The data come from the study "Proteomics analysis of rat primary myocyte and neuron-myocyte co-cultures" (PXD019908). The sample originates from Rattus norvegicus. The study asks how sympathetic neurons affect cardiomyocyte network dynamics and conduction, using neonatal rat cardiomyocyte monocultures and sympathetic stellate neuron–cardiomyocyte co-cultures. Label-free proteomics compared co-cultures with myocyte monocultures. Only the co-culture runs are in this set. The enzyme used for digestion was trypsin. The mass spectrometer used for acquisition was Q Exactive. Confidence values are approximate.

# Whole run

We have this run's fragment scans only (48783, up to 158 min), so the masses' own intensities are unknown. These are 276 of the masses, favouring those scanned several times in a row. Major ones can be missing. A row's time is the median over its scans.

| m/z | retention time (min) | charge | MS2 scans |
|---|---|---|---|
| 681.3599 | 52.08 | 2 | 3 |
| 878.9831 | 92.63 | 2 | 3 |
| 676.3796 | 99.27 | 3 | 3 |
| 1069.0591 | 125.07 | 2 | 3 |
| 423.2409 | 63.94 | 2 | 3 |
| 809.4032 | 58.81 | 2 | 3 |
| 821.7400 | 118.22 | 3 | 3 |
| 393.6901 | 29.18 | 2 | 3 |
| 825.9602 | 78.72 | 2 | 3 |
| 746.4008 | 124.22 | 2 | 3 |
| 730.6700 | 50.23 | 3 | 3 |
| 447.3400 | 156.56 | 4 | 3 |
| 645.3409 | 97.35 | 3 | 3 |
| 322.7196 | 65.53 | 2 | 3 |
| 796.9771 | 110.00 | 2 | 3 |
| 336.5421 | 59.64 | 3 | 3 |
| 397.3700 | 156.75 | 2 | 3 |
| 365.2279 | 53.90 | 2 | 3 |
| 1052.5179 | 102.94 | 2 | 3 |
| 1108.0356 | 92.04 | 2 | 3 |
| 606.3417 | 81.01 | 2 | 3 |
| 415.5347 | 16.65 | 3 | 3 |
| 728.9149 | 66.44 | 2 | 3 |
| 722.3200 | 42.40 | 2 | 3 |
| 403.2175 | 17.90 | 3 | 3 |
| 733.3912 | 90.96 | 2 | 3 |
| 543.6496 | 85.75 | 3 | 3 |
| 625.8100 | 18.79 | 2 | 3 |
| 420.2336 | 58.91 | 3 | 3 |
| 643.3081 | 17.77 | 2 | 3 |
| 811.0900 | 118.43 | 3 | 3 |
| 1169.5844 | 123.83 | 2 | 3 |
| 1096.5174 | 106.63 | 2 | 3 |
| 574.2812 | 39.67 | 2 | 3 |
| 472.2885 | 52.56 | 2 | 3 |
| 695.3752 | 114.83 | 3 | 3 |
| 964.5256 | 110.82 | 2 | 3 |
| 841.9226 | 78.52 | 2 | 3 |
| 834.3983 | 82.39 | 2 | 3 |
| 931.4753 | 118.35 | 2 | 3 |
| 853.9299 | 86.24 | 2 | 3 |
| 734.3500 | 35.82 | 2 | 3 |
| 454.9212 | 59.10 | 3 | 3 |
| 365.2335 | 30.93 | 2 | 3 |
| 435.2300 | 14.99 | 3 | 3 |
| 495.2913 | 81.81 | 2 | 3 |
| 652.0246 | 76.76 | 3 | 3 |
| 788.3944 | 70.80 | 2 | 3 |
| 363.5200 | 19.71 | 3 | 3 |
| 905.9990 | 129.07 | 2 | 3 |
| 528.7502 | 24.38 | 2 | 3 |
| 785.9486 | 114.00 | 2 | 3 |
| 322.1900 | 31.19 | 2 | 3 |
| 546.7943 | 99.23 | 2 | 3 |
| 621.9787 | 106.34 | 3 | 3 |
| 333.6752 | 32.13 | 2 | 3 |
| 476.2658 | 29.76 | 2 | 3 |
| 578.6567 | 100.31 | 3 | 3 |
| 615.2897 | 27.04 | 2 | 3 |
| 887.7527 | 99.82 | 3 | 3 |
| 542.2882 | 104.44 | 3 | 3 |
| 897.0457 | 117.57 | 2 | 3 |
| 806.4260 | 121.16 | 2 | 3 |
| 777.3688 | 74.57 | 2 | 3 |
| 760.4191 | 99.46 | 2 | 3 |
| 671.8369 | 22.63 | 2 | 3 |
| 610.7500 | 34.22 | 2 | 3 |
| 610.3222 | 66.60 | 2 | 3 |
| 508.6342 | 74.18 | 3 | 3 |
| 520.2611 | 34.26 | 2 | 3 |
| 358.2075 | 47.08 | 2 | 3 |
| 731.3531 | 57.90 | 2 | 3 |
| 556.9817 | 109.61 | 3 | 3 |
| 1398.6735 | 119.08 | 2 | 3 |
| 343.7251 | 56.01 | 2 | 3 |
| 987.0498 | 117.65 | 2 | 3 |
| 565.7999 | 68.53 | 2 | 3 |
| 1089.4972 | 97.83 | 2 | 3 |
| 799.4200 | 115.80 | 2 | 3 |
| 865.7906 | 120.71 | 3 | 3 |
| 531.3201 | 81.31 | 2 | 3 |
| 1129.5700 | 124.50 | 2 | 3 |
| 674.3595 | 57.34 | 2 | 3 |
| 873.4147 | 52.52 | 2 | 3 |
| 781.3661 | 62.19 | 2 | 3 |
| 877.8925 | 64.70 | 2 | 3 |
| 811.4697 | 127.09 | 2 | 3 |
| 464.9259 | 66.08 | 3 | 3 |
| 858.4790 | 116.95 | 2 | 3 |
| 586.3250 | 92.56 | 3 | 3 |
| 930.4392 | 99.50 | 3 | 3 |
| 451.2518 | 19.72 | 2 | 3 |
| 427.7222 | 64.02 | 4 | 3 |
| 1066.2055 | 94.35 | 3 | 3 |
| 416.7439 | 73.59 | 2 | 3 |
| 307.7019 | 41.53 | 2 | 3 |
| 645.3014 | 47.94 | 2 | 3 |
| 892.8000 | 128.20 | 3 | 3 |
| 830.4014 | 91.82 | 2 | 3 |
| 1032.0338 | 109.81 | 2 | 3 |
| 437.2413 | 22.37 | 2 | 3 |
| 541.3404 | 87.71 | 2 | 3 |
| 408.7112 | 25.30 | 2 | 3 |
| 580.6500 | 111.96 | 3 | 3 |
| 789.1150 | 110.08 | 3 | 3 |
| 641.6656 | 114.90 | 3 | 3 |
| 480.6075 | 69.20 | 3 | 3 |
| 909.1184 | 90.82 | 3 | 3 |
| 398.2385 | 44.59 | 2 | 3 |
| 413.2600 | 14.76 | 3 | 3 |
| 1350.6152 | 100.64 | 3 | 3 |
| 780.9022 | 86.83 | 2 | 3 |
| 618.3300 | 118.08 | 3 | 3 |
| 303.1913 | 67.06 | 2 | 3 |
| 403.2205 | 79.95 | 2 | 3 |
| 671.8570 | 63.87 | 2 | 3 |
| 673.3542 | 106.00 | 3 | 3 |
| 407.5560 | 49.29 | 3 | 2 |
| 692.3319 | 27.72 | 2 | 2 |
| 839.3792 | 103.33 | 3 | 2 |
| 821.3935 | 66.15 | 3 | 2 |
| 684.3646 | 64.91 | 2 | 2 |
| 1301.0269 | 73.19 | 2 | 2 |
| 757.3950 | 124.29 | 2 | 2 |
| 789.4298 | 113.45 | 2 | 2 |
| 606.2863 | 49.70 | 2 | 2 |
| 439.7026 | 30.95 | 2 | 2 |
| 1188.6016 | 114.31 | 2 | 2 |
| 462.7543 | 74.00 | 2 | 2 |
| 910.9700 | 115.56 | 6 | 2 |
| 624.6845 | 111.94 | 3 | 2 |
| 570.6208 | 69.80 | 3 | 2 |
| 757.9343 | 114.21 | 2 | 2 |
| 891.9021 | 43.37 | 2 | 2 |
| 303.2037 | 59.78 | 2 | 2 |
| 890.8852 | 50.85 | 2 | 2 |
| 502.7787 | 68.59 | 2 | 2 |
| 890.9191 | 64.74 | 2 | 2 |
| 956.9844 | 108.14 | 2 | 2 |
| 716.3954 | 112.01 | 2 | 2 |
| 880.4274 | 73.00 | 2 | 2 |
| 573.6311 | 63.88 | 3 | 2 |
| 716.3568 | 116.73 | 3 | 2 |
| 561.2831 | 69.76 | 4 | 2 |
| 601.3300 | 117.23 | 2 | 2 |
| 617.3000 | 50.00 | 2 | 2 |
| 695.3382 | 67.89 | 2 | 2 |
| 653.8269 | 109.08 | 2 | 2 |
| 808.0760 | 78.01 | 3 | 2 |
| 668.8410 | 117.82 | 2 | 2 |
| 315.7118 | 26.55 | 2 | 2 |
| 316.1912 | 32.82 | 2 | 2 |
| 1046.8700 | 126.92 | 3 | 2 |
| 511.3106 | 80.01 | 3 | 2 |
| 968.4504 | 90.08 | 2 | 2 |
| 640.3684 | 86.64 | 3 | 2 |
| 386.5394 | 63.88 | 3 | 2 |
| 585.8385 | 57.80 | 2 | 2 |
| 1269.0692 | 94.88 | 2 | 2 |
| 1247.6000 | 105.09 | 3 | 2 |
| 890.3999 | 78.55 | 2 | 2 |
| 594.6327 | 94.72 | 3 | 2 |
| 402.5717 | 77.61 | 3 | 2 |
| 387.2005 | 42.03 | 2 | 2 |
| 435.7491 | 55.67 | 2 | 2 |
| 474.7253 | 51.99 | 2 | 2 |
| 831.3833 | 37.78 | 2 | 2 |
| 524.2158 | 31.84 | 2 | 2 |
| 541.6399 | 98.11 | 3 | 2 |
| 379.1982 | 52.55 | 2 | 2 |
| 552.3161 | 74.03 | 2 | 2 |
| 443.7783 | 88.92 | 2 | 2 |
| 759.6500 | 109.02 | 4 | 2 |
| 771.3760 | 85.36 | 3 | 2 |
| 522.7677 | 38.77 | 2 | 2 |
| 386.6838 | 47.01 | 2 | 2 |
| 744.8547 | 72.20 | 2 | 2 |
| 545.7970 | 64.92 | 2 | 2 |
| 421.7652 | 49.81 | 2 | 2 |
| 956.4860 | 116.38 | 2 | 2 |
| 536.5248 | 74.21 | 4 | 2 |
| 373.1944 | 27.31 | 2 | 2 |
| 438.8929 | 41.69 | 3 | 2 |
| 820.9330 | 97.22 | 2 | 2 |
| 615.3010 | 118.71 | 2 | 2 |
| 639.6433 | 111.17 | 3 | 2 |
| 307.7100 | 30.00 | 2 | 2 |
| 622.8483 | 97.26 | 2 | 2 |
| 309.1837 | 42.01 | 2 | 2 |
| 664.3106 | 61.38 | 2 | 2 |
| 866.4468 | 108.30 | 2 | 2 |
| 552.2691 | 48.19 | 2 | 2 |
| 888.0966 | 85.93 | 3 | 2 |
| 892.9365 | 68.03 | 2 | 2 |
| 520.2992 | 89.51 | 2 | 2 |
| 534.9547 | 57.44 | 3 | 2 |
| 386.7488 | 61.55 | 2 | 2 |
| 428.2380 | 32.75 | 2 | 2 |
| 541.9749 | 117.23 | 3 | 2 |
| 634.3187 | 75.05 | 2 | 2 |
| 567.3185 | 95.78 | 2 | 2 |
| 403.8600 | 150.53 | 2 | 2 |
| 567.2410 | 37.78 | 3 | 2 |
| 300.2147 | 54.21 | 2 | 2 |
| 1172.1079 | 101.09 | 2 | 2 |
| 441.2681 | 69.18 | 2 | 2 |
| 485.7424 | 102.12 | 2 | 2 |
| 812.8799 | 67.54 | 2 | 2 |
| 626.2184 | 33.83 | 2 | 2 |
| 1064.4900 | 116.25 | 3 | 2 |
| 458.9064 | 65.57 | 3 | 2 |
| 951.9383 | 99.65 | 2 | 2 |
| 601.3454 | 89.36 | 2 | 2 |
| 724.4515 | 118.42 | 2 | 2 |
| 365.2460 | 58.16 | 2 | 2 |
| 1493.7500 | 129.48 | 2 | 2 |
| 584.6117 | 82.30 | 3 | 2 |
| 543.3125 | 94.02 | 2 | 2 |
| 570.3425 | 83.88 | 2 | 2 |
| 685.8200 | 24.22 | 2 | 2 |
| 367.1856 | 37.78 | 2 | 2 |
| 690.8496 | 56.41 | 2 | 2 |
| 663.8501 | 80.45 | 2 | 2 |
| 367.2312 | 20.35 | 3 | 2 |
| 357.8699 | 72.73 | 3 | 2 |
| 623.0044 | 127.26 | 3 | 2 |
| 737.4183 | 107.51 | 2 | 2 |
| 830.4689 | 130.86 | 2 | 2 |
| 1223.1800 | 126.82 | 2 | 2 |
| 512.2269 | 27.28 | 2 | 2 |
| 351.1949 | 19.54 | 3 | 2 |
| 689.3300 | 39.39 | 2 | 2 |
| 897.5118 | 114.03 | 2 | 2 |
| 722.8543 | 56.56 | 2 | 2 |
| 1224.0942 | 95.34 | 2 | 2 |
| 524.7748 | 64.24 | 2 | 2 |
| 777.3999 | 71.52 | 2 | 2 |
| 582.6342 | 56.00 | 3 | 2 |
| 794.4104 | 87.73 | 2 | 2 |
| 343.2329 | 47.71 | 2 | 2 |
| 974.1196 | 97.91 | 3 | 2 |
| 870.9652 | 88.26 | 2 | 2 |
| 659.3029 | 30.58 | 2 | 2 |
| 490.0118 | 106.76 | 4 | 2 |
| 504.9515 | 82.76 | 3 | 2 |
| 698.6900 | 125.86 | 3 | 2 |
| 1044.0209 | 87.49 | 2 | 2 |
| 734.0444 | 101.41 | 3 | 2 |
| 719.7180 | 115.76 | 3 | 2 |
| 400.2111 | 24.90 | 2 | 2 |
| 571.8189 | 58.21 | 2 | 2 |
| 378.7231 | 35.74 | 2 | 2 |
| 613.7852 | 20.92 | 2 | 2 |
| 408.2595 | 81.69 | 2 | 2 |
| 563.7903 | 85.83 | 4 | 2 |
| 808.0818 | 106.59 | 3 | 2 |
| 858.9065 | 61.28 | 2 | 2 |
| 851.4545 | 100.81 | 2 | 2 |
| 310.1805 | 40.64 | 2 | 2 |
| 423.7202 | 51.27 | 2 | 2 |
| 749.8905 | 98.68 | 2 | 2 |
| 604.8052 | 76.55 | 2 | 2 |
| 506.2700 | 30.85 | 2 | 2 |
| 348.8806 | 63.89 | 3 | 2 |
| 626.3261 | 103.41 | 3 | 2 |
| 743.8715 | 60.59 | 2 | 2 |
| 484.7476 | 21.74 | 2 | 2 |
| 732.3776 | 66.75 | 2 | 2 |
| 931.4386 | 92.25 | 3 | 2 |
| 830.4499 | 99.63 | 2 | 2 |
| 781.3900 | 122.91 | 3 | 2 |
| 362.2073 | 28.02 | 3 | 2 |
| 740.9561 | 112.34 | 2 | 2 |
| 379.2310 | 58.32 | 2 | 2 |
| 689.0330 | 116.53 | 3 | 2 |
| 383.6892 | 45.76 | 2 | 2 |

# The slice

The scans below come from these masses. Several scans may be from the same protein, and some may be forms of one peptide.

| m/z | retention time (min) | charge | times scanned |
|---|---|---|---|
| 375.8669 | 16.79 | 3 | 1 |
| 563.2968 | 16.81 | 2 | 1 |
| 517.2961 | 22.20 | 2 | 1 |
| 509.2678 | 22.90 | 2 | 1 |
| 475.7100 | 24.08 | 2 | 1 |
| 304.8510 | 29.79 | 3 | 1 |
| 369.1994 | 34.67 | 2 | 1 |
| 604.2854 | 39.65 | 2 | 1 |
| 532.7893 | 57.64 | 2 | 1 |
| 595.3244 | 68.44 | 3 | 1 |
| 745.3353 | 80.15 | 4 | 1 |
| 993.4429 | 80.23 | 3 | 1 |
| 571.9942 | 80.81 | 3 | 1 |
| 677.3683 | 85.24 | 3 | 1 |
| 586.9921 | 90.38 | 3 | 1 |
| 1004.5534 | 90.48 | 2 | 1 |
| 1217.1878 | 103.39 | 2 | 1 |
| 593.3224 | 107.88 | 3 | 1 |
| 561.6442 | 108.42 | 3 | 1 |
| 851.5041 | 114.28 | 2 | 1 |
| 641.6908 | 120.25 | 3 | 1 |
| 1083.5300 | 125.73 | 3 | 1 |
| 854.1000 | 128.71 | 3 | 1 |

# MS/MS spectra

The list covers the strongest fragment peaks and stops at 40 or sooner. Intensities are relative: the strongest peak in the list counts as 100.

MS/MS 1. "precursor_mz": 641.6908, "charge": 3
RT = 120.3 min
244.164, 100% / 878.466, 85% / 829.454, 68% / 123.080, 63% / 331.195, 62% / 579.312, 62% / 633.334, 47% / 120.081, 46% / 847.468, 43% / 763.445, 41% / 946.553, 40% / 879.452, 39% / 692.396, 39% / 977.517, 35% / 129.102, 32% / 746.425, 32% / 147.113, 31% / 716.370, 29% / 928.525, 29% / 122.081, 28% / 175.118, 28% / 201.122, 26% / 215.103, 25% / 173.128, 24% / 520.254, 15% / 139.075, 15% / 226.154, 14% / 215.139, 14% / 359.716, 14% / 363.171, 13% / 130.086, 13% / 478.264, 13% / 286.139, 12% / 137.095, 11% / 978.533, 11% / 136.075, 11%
Ions assigned:
mz,ion
120.081,immonium F
129.102,y1-H2O
130.086,y1-NH3
147.113,y1
173.128,internal TV-CO
201.122,internal TV
215.103,internal VD
215.139,internal IT
226.154,y2-H2O
244.164,y2
286.139,internal VDA
331.195,y3
478.264,y4
520.254,b5
579.312,y5
633.334,b6
692.396,y6
746.425,b7
763.445,y7
829.454,b8-H2O
847.468,b8
878.466,y8
928.525,b9-H2O
946.553,b9
977.517,y9
Leading candidate: LGPHDLITVVDAITFSPK
Confidence: confident, 99%
Alternative assignments: n/a
From: NBAS subunit of NRZ tethering complex (Nbas, F1M0U5)

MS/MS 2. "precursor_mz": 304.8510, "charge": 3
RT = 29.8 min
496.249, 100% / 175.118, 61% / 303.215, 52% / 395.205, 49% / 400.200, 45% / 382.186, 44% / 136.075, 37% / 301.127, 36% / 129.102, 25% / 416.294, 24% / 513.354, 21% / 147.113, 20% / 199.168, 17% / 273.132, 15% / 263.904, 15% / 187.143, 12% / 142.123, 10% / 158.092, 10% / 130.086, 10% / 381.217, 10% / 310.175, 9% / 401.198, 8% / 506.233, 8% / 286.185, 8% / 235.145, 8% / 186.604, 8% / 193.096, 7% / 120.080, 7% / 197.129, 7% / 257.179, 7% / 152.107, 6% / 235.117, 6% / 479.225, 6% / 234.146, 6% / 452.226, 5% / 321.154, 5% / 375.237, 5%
Ions assigned:
mz,ion
136.075,immonium Y
158.092,y1-NH3
175.118,y1
197.129,internal VP
257.179,y4++
273.132,a2
286.185,y2-NH3
301.127,b2
303.215,y2
382.186,b3-H2O
400.200,b3
416.294,y3
513.354,y4
Leading candidate: HYVPIKR
Confidence: confident, 99%
Alternative assignments: n/a
From: Protein O-glucosyltransferase 3 (Poglut3, Q566E5)

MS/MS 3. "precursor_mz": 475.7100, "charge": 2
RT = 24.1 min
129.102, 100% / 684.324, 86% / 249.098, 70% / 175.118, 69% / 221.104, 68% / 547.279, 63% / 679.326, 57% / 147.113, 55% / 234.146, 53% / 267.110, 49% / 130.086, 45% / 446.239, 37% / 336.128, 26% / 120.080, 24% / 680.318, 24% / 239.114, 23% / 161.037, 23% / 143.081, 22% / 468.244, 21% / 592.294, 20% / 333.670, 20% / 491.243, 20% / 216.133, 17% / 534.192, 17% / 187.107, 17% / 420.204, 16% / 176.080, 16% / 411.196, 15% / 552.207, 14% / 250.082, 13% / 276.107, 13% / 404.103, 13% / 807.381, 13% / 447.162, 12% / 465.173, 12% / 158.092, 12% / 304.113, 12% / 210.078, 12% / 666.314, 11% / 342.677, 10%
Ions assigned:
mz,ion
120.080,immonium F
129.102,y1-H2O
130.086,y1-NH3
147.113,y1
216.133,y2-H2O
234.146,y2
239.114,a2
249.098,b2-H2O
267.110,b2
304.113,internal SES
336.128,b3-H2O
411.196,y7++
465.173,b4-H2O
468.244,y4
552.207,b5-H2O
666.314,y6-H2O
684.324,y6
Leading candidate: EHSESFSK
Confidence: probable, 90%
Alternative assignments: n/a
From: Serine/threonine-protein kinase MRCK beta (Cdc42bpb, Q7TT49)

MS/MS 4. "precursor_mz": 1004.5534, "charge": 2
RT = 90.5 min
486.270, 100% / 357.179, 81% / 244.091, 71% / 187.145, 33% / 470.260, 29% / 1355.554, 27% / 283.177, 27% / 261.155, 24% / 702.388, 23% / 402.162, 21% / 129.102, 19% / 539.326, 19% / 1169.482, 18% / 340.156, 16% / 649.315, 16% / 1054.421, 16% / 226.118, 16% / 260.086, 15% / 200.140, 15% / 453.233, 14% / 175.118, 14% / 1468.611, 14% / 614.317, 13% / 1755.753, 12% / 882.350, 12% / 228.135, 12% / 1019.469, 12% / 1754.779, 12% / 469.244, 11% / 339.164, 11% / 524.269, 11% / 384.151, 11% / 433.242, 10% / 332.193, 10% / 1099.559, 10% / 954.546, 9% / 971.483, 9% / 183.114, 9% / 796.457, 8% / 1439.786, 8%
Ions assigned:
mz,ion
129.102,y1-H2O
200.140,internal NL-CO
226.118,internal PQ
228.135,internal NL
244.091,b2
261.155,y2
339.164,b3-H2O
340.156,b3-NH3
357.179,b3
453.233,b4-NH3
469.244,y4-NH3
470.260,b4
486.270,y4
796.457,b7
971.483,y8
1099.559,y9
1439.786,y12
Leading candidate: DQLIVNLLKEEQVPQNK
Confidence: confident, 99%
Alternative assignments: n/a
From: L-lactate dehydrogenase A chain (Ldha, P04642)

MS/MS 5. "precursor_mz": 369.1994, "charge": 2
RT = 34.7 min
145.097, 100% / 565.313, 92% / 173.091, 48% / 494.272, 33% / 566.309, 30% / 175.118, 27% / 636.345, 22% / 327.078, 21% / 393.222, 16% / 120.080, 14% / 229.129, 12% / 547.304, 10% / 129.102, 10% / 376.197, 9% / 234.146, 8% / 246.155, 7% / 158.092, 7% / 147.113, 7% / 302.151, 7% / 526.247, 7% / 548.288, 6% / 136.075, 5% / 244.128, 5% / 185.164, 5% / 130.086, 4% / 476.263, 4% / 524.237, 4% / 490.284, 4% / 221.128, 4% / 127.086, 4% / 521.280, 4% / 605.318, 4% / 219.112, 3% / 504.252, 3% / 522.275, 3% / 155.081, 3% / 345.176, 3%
Ions assigned:
mz,ion
120.080,immonium F
145.097,a2
155.081,b2-H2O
158.092,y1-NH3
173.091,b2
175.118,y1
219.112,internal FA
229.129,y2-NH3
244.128,b3
246.155,y2
345.176,b4
376.197,y3-NH3
393.222,y3
476.263,y4-H2O
494.272,y4
565.313,y5
636.345,y6
Leading candidate: TAATFAR
Confidence: confident, 99%
Alternative assignments: n/a
From: Coatomer subunit alpha (Copa, A6JG21)

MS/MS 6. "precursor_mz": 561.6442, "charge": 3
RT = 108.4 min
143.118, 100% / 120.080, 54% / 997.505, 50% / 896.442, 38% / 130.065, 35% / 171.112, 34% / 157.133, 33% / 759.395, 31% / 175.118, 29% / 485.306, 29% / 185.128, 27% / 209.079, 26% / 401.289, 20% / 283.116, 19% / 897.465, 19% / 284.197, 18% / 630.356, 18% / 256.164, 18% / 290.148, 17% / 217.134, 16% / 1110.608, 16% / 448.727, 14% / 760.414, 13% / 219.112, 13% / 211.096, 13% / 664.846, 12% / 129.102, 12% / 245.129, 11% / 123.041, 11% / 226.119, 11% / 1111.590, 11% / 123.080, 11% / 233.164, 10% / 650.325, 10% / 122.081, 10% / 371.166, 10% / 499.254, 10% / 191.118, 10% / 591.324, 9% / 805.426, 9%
Ions assigned:
mz,ion
120.080,immonium F
143.118,a2
157.133,internal LA-CO
171.112,b2
175.118,y1
185.128,internal LA
191.118,internal AF-CO
219.112,internal AF
256.164,internal LAA
284.197,b3
290.148,internal AAF
401.289,y3
448.727,y7++
499.254,y8++
630.356,y5
664.846,y11++
759.395,y6
896.442,y7
997.505,y8
1110.608,y9
Leading candidate: GILAAFLTHENDLLR
Confidence: confident, 99%
Alternative assignments: n/a
From: UDP-glucose glycoprotein glucosyltransferase 2 (ENSRNOG00000063112, A0A8I6AAP2)

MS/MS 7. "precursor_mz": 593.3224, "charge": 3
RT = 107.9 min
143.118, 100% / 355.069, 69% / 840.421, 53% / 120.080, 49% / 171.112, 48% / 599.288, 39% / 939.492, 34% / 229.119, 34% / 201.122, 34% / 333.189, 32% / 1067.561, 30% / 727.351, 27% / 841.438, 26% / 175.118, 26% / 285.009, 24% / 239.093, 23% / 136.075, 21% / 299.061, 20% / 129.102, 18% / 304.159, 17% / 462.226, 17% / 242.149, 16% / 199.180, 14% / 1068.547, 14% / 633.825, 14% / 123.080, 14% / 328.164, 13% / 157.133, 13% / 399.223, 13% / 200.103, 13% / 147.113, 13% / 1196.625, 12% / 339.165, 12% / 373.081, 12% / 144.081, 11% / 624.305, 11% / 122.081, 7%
Ions assigned:
mz,ion
143.118,a2
171.112,b2
175.118,y1
200.103,internal AQ
201.122,internal LD-CO
229.119,internal LD
242.149,internal LQ
333.189,y3
399.223,b4
462.226,y4
599.288,y5
633.825,y11++
727.351,y6
840.421,y7
939.492,y8
1067.561,y9
Leading candidate: GLLDLAQQVLQHEGTR
Confidence: confident, 99%
Alternative assignments: n/a
From: Mitochondrial thiamine pyrophosphate carrier (Slc25a19, Q6AYL0)

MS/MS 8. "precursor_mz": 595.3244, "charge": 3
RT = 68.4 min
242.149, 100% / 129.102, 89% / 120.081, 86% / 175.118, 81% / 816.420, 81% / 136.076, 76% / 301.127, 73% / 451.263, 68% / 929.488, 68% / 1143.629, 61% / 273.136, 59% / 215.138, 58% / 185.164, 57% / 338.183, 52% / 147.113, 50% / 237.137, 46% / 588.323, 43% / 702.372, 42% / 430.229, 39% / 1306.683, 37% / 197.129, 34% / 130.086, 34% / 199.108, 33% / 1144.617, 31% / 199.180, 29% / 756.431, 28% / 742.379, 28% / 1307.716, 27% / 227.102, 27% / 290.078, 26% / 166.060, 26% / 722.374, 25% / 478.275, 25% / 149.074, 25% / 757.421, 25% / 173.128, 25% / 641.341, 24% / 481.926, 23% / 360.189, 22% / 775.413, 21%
Ions assigned:
mz,ion
136.076,immonium Y
175.118,y1
197.129,internal TI-H2O
215.138,internal TI
242.149,b3
301.127,internal HY
338.183,y2
451.263,y3
478.275,b5
588.323,y4
641.341,b6
702.372,y5
722.374,y11++
742.379,b7
816.420,y6
929.488,y7
1143.629,y9
1306.683,y10
Leading candidate: GAIVHYTILNNHIYR
Confidence: confident, 99%
Alternative assignments: n/a
From: Protein O-glucosyltransferase 3 (Poglut3, Q566E5)

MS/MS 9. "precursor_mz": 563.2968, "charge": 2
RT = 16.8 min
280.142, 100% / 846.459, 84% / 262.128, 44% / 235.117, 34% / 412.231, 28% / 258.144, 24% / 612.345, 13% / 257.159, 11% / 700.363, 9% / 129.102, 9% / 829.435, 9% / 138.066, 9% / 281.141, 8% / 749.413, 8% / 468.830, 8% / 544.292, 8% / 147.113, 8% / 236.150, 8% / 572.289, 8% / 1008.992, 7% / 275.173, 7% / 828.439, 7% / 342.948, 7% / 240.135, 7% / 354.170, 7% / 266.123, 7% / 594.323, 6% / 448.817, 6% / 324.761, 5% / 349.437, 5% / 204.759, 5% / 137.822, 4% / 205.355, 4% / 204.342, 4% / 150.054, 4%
Ions assigned:
mz,ion
129.102,y1-H2O
147.113,y1
235.117,internal HP
257.159,y2-H2O
258.144,y2-NH3
262.128,b3-H2O
266.123,internal HQ
275.173,y2
280.142,b3
412.231,y3
612.345,y5
749.413,y6
828.439,y7-H2O
829.435,y7-NH3
846.459,y7
Leading candidate: AAHPHSLHQK
Confidence: confident, 99%
Alternative assignments: n/a
From: Golgi-associated PDZ and coiled-coil motif-containing protein (Gopc, A0A8I5ZTW6)

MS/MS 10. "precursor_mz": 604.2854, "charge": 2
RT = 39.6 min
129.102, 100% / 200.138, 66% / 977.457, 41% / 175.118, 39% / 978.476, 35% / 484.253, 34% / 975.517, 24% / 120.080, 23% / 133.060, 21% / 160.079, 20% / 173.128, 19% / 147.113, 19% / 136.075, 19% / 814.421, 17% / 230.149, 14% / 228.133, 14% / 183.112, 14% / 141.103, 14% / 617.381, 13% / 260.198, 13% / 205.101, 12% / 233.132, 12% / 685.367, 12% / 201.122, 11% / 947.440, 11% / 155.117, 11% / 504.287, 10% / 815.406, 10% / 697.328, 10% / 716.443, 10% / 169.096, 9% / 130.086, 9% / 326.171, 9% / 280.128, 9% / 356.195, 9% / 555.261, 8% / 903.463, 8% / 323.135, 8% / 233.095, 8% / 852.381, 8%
Ions assigned:
mz,ion
120.080,immonium F
133.060,y1
200.138,a2
228.133,b2
280.128,y2
356.195,b3
852.381,y7
Leading candidate: NLQNTDNKFN
Confidence: probable, 90%
Alternative assignments: n/a
From: BAG family molecular chaperone regulator 2 (Bag2, B0BN74)

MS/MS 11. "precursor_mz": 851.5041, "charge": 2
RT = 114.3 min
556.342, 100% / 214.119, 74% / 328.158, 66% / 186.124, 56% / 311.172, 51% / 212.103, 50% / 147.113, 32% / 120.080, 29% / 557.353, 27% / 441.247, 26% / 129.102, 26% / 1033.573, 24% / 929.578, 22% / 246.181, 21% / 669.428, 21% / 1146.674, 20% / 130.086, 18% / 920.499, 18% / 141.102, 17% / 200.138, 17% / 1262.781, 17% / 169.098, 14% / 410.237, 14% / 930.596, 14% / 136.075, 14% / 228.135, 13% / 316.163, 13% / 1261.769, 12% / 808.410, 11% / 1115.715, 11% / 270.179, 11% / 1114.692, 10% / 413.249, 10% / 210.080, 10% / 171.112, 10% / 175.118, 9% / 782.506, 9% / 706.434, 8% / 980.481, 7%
Ions assigned:
mz,ion
120.080,immonium F
129.102,y1-H2O
130.086,y1-NH3
147.113,y1
186.124,a2
200.138,internal NI-CO
212.103,internal PN
214.119,b2
228.135,internal NI
246.181,y2
311.172,internal PNV
328.158,b3
410.237,internal PNVV
413.249,a4
441.247,b4
556.342,y5
669.428,y6
782.506,y7
920.499,b7
929.578,y8
1033.573,b8
1114.692,y9
1146.674,b9
1261.769,y10
1262.781,y10 isotope
Leading candidate: NVNIFK[Carbamidomethyl]FIIPNVVK
Confidence: probable, 90%
Alternative assignments: n/a
From: L-lactate dehydrogenase A chain (Ldha, P04642)

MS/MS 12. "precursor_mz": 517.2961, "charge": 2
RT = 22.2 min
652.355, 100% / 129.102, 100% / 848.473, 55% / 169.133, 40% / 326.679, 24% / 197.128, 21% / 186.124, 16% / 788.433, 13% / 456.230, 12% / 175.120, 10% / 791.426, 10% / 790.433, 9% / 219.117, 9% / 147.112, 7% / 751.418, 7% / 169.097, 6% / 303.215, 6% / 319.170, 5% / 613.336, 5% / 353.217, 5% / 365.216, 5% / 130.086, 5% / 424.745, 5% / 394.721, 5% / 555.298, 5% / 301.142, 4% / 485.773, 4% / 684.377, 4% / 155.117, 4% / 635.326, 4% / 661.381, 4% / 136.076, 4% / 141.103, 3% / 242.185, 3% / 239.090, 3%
Ions assigned:
mz,ion
169.097,b2-NH3
169.133,internal PV-CO
175.120,y1
186.124,b2
197.128,internal PV
319.170,y3
326.679,y6++
365.216,b4-NH3
424.745,y8++
456.230,y4
555.298,y5
635.326,y6-NH3
652.355,y6
751.418,y7
848.473,y8
Leading candidate: GKPVPVHGSR
Confidence: confident, 99%
Alternative assignments: n/a
From: 2',3'-cyclic-nucleotide 3'-phosphodiesterase (Cnp, P13233)

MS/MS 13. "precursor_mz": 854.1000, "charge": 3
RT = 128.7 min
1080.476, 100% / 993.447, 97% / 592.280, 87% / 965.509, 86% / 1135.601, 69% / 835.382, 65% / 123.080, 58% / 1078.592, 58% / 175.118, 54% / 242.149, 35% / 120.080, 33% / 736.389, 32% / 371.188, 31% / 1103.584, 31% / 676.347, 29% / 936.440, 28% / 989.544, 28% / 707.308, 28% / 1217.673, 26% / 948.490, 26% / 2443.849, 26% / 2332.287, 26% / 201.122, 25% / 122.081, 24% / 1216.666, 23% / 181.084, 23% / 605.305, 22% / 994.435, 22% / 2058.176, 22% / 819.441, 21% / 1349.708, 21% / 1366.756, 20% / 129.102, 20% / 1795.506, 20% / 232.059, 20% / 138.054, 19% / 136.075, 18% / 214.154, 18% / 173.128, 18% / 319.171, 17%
Ions assigned:
mz,ion
173.128,internal IS-CO
175.118,y1
201.122,internal IS
214.154,internal QI-CO
242.149,internal QI
319.171,y3
592.280,y5
605.305,b6-H2O
707.308,y6
736.389,b7
819.441,b8-H2O
835.382,y8
948.490,b9-NH3
965.509,b9
993.447,y10
1078.592,b10
1080.476,y11
Leading candidate: DVVHTAITQIISSLSGTGADLC[Carbamidomethyl]GSR via the M+2 peak
Confidence: probable, 90%
Alternative assignments: n/a
From: NBAS subunit of NRZ tethering complex (Nbas, F1M0U5)

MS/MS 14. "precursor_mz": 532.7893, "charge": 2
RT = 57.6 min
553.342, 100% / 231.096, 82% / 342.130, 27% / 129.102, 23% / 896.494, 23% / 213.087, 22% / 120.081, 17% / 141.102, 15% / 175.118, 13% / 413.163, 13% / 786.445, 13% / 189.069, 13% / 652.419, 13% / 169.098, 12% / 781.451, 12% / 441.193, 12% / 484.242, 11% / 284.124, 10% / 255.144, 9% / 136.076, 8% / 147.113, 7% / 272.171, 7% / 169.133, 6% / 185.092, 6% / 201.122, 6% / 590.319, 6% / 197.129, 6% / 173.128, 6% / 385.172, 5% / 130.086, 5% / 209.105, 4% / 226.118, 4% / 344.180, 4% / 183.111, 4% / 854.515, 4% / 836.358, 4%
Ions assigned:
mz,ion
141.102,a2
169.098,b2
169.133,internal VP-CO
175.118,y1
185.092,internal PD-CO
197.129,internal VP
213.087,internal PD
255.144,y2-NH3
272.171,y2
284.124,b3
342.130,internal PDE
385.172,a4
413.163,b4
553.342,y5
652.419,y6
781.451,y7
896.494,y8
Leading candidate: APDEVPLAPR
Confidence: confident, 99%
Alternative assignments: n/a
From: Adenosine 3'-phospho 5'-phosphosulfate transporter 1 (Slc35b2, F7FLA1)

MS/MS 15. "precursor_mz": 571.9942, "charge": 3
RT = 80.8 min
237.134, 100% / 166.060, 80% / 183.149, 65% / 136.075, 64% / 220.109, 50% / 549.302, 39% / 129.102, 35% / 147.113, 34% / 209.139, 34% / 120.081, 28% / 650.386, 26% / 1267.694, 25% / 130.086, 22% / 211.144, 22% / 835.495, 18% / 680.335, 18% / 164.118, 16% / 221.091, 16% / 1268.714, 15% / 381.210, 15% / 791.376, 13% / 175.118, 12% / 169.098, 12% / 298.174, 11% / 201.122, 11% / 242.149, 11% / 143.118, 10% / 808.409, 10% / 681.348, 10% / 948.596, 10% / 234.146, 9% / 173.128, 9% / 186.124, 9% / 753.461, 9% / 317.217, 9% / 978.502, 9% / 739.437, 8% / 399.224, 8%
Ions assigned:
mz,ion
129.102,y1-H2O
130.086,y1-NH3
136.075,immonium Y
147.113,y1
209.139,a2
237.134,b2
298.174,internal PIS
317.217,y3
399.224,internal PIST
650.386,y6
739.437,y13++
835.495,y7
948.596,y8
1267.694,y11
Leading candidate: VHPISTMIK[Carbamidomethyl]GLYGIK
Confidence: likely, 75%
Alternative assignments: another sequence or form, unlikely, 25%
From: L-lactate dehydrogenase A chain (Ldha, P04642), if the peptide is right

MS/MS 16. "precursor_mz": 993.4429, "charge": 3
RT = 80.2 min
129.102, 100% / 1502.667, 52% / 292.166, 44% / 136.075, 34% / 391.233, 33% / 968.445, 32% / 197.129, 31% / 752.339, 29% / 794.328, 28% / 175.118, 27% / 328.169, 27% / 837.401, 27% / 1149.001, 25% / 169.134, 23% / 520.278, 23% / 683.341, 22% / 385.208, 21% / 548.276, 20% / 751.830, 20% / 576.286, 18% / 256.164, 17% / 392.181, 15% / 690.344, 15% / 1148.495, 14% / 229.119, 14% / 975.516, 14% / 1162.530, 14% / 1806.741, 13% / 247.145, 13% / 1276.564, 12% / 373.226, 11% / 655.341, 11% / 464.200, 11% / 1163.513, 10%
Ions assigned:
mz,ion
136.075,immonium Y
169.134,internal PV-CO
175.118,y1
197.129,internal PV
229.119,internal VE
292.166,b2
328.169,internal PVM
373.226,b3-H2O
391.233,b3
392.181,internal VEY
520.278,b4
576.286,y4
655.341,a5
683.341,b5
690.344,y5
751.830,y12++
837.401,y6
968.445,y7
1148.495,y19++
1149.001,y19++ isotope
1162.530,y9
1276.564,y10
1502.667,y12
Leading candidate: YKVEYPVMYSTDPENGHMFNC[Carbamidomethyl]IQR
Confidence: confident, 99%
Alternative assignments: n/a
From: Microsomal glutathione S-transferase 3 (Mgst3, D4ADS4)

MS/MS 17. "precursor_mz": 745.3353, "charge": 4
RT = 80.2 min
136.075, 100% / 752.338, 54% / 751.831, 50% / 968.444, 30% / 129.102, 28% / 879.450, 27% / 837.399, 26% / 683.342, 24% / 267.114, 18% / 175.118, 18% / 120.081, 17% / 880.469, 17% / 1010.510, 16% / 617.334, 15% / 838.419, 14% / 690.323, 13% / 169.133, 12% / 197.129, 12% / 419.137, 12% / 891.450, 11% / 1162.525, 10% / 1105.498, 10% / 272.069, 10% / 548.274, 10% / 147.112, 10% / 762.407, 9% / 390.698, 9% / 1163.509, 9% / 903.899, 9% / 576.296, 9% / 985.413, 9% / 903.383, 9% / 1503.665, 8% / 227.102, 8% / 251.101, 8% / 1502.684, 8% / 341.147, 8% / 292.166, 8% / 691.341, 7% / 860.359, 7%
Same neutral mass as scan 16, in a different charge state and at about the same time. Shared peaks include that scan's b5, y1, y4, y6, y7, y9, y12 and y12++.
Ions assigned:
mz,ion
120.081,immonium F
136.075,immonium Y
169.133,internal PV-CO
175.118,y1
197.129,internal PV
227.102,internal PE
251.101,internal YS
292.166,b2
341.147,internal PEN
390.698,b6++
576.296,y4
683.342,b5
690.323,y5
751.831,y12++
752.338,y12++ isotope
837.399,y6
879.450,b7
903.383,y15++
968.444,y7
1010.510,b8
1105.498,y8
1162.525,y9
1502.684,y12
Leading candidate: YKVEYPVMYSTDPENGHMFNC[Carbamidomethyl]IQR
Confidence: confident, 99%
Alternative assignments: n/a
From: Microsomal glutathione S-transferase 3 (Mgst3, D4ADS4)

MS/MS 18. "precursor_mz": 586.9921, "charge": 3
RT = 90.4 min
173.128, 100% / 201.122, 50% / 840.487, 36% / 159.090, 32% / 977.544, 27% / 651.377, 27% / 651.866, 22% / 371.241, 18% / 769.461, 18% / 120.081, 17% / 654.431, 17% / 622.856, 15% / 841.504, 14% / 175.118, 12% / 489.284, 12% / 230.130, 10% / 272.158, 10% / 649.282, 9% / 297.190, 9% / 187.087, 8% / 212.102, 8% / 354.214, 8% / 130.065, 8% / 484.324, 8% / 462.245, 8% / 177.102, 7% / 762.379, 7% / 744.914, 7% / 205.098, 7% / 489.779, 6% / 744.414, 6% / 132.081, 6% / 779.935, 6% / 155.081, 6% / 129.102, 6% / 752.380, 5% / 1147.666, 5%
Ions assigned:
mz,ion
155.081,internal GP
159.090,immonium W
173.128,a2
175.118,y1
201.122,b2
212.102,internal GPG
272.158,b3
354.214,y3-NH3
371.241,y3
484.324,y4
489.284,y9++
622.856,y12++
651.377,y13++
654.431,y6
744.414,y14++
744.914,y14++ isotope
769.461,y7
779.935,y15++
840.487,y8
977.544,y9
1147.666,y11
Leading candidate: SLAWGPGLHADAVLPVR
Confidence: confident, 99%
Alternative assignments: n/a
From: Protein O-glucosyltransferase 3 (Poglut3, Q566E5)

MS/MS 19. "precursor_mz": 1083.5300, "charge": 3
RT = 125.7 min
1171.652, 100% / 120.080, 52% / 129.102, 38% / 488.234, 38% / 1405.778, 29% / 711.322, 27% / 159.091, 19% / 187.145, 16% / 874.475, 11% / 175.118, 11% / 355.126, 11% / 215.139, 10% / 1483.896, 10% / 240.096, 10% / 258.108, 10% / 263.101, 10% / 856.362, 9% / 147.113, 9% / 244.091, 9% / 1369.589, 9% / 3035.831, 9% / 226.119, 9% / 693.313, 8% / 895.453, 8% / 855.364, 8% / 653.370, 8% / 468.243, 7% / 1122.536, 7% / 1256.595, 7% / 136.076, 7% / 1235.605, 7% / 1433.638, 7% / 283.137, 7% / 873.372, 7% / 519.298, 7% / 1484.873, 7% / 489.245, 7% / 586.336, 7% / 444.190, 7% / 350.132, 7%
Ions assigned:
mz,ion
120.080,immonium F
129.102,y1-H2O
147.113,y1
187.145,a2
215.139,b2
226.119,internal PQ
240.096,internal EQ-H2O
244.091,internal NE
258.108,internal EQ
263.101,internal DF
444.190,b4-H2O
468.243,internal EPQI
519.298,y4
586.336,y10++
855.364,b8-H2O
856.362,b8-NH3
873.372,b8
874.475,y7
1171.652,y10
1405.778,y12
Leading candidate: TLSC[Carbamidomethyl]PANEPQIEQDFISFPSINLQQMLK
Confidence: probable, 90%
Alternative assignments: n/a
From: Protein O-glucosyltransferase 3 (Poglut3, Q566E5)

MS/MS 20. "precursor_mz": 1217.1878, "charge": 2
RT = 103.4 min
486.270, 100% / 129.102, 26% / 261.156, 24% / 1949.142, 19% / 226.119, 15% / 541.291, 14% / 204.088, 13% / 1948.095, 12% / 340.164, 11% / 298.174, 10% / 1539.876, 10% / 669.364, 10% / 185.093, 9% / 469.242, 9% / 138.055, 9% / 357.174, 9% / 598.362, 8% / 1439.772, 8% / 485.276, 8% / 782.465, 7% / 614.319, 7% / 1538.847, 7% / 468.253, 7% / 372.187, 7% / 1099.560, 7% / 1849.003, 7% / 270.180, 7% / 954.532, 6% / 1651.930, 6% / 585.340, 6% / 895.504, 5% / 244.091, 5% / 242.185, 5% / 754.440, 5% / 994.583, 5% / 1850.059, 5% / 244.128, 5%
Relative to scan 4, this peptide measures about 425.27 Da heavier. The peaks in common include scan 4's y2, y4, y9 and y12. Shifted by that mass: scan 4's b2 to 669.364 (b6 here).
Ions assigned:
mz,ion
129.102,y1-H2O
185.093,b2
226.119,internal PQ
242.185,internal LK
244.091,internal DQ
244.128,y2-NH3
261.156,y2
270.180,a3
298.174,b3
357.174,internal DQL
372.187,y3-NH3
468.253,y4-H2O
469.242,y4-NH3
486.270,y4
541.291,b5
585.340,y5
669.364,b6
994.583,b9
1099.560,y9
1439.772,y12
1538.847,y13
1651.930,y14
1948.095,b17
Leading candidate: [Acetyl]-AALKDQLIVNLLKEEQVPQNK
Confidence: confident, 99%
Alternative assignments: n/a
From: L-lactate dehydrogenase A chain (Ldha, P04642)

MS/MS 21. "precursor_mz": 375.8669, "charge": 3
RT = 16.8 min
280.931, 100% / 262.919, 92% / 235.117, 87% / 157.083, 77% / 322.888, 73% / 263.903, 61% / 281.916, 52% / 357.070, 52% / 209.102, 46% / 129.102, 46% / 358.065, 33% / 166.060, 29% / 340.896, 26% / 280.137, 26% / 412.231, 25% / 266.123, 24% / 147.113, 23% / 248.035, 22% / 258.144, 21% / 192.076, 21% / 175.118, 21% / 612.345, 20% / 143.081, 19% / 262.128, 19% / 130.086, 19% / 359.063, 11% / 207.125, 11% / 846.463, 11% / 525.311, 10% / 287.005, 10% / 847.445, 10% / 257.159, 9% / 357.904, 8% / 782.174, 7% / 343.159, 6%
The same neutral mass as scan 9, at another charge and at about the same time. Recurring here: scan 9's b3, y1, y3, y5 and y7.
Ions assigned:
mz,ion
129.102,y1-H2O
130.086,y1-NH3
143.081,b2
147.113,y1
257.159,y2-H2O
258.144,y2-NH3
262.128,b3-H2O
280.137,b3
412.231,y3
525.311,y4
612.345,y5
846.463,y7
Leading candidate: AAHPHSLHQK
Confidence: confident, 99%
Alternative assignments: n/a
From: Golgi-associated PDZ and coiled-coil motif-containing protein (Gopc, A0A8I5ZTW6)

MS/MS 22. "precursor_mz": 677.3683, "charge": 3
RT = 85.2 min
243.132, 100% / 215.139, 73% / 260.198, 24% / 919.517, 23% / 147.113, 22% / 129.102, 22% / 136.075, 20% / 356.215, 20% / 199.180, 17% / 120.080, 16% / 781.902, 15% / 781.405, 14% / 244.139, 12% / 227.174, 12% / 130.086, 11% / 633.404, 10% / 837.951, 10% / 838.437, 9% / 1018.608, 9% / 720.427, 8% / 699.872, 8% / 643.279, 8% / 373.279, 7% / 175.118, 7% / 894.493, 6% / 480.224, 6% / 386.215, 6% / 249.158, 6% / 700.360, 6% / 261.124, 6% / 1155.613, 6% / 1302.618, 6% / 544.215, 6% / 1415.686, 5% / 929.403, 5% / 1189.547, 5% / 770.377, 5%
Ions assigned:
mz,ion
129.102,y1-H2O
130.086,y1-NH3
136.075,immonium Y
147.113,y1
199.180,internal IL-CO
215.139,a2
227.174,internal IL
243.132,b2
260.198,y2
261.124,internal PY
356.215,b3
373.279,y3
633.404,y5
699.872,y13++
720.427,y6
781.405,y14++
781.902,y14++ isotope
837.951,y15++
894.493,y16++
919.517,y8
1018.608,y9
Leading candidate: IEILYGGEHVAQSPYILK
Confidence: confident, 99%
Alternative assignments: n/a
From: Protein O-glucosyltransferase 3 (Poglut3, Q566E5)

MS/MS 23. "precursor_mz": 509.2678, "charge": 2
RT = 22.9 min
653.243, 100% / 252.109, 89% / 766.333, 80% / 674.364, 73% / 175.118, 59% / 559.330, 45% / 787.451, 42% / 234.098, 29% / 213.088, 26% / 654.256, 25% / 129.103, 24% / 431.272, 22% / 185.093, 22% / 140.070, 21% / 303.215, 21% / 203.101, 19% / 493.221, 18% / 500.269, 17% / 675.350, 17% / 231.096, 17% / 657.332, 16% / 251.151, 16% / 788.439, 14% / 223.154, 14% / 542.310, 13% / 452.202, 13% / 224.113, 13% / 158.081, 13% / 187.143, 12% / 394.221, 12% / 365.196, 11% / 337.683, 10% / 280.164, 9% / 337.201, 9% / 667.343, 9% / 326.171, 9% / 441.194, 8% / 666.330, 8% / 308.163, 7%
Ions assigned:
mz,ion
175.118,y1
203.101,a2
213.088,b2-H2O
231.096,b2
280.164,y4++
303.215,y2
326.171,b3-H2O
337.683,y5++
394.221,y6++
431.272,y3
441.194,b4-H2O
500.269,precursor-H2O++
542.310,y4-NH3
559.330,y4
657.332,y5-NH3
674.364,y5
787.451,y6
Leading candidate: ETLDQQKR
Confidence: confident, 99%
Alternative assignments: n/a
From: Coatomer subunit alpha (Copa, A6JG21)

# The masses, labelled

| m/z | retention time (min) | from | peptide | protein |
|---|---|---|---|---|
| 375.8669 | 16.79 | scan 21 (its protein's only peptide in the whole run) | AAHPHSLHQK | Gopc (rests on one peptide) |
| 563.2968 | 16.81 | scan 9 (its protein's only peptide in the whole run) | AAHPHSLHQK | Gopc (rests on one peptide) |
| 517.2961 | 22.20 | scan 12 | GKPVPVHGSR | Cnp |
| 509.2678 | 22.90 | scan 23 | ETLDQQKR | Copa |
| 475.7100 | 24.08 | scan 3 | EHSESFSK | Cdc42bpb |
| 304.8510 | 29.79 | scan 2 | HYVPIKR | Poglut3 |
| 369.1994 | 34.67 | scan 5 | TAATFAR | Copa |
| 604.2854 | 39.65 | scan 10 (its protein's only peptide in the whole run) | NLQNTDNKFN | Bag2 (rests on one peptide) |
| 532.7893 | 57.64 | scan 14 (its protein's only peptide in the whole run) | APDEVPLAPR | Slc35b2 (rests on one peptide) |
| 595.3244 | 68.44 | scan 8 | GAIVHYTILNNHIYR | Poglut3 |
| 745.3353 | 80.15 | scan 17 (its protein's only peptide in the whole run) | YKVEYPVMYSTDPENGHMFNC[Carbamidomethyl]IQR | Mgst3 (rests on one peptide) |
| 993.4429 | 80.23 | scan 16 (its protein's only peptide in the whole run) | YKVEYPVMYSTDPENGHMFNC[Carbamidomethyl]IQR | Mgst3 (rests on one peptide) |
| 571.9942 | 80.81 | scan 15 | VHPISTMIK[Carbamidomethyl]GLYGIK (uncertain) | Ldha, if the peptide is right |
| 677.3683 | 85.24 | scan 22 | IEILYGGEHVAQSPYILK | Poglut3 |
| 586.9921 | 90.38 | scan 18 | SLAWGPGLHADAVLPVR | Poglut3 |
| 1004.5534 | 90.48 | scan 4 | DQLIVNLLKEEQVPQNK | Ldha |
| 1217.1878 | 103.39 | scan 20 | [Acetyl]-AALKDQLIVNLLKEEQVPQNK | Ldha |
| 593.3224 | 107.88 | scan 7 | GLLDLAQQVLQHEGTR | Slc25a19 |
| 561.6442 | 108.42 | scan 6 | GILAAFLTHENDLLR | UDP-glucose glycoprotein glucosyltransferase 2 (A0A8I6AAP2) |
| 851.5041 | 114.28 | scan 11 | NVNIFK[Carbamidomethyl]FIIPNVVK | Ldha |
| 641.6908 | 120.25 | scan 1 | LGPHDLITVVDAITFSPK | Nbas |
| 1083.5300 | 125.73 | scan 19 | TLSC[Carbamidomethyl]PANEPQIEQDFISFPSINLQQMLK | Poglut3 |
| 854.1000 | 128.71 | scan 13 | DVVHTAITQIISSLSGTGADLC[Carbamidomethyl]GSR via the M+2 peak | Nbas |

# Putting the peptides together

- Scans 1 and 13: 2 peptides of NBAS subunit of NRZ tethering complex (Nbas, F1M0U5). These scans cover residues 1909-1926 and 2057-2081 of its 2393 residues.
- Scans 2, 8, 18, 19 and 22: 5 peptides of Protein O-glucosyltransferase 3 (Poglut3, Q566E5). These scans cover residues 32-48, 116-133, 154-181, 192-206 and 413-419 of its 508 residues.
- Scans 4, 11 and 20: 3 peptides of L-lactate dehydrogenase A chain (Ldha, P04642). These scans cover residues 2-22 and 113-126 of its 332 residues. Scan 15 may belong here too.
- Scans 5 and 23: 2 peptides of Coatomer subunit alpha (Copa, A6JG21). These scans cover residues 1076-1083 and 1120-1126 of its 1224 residues.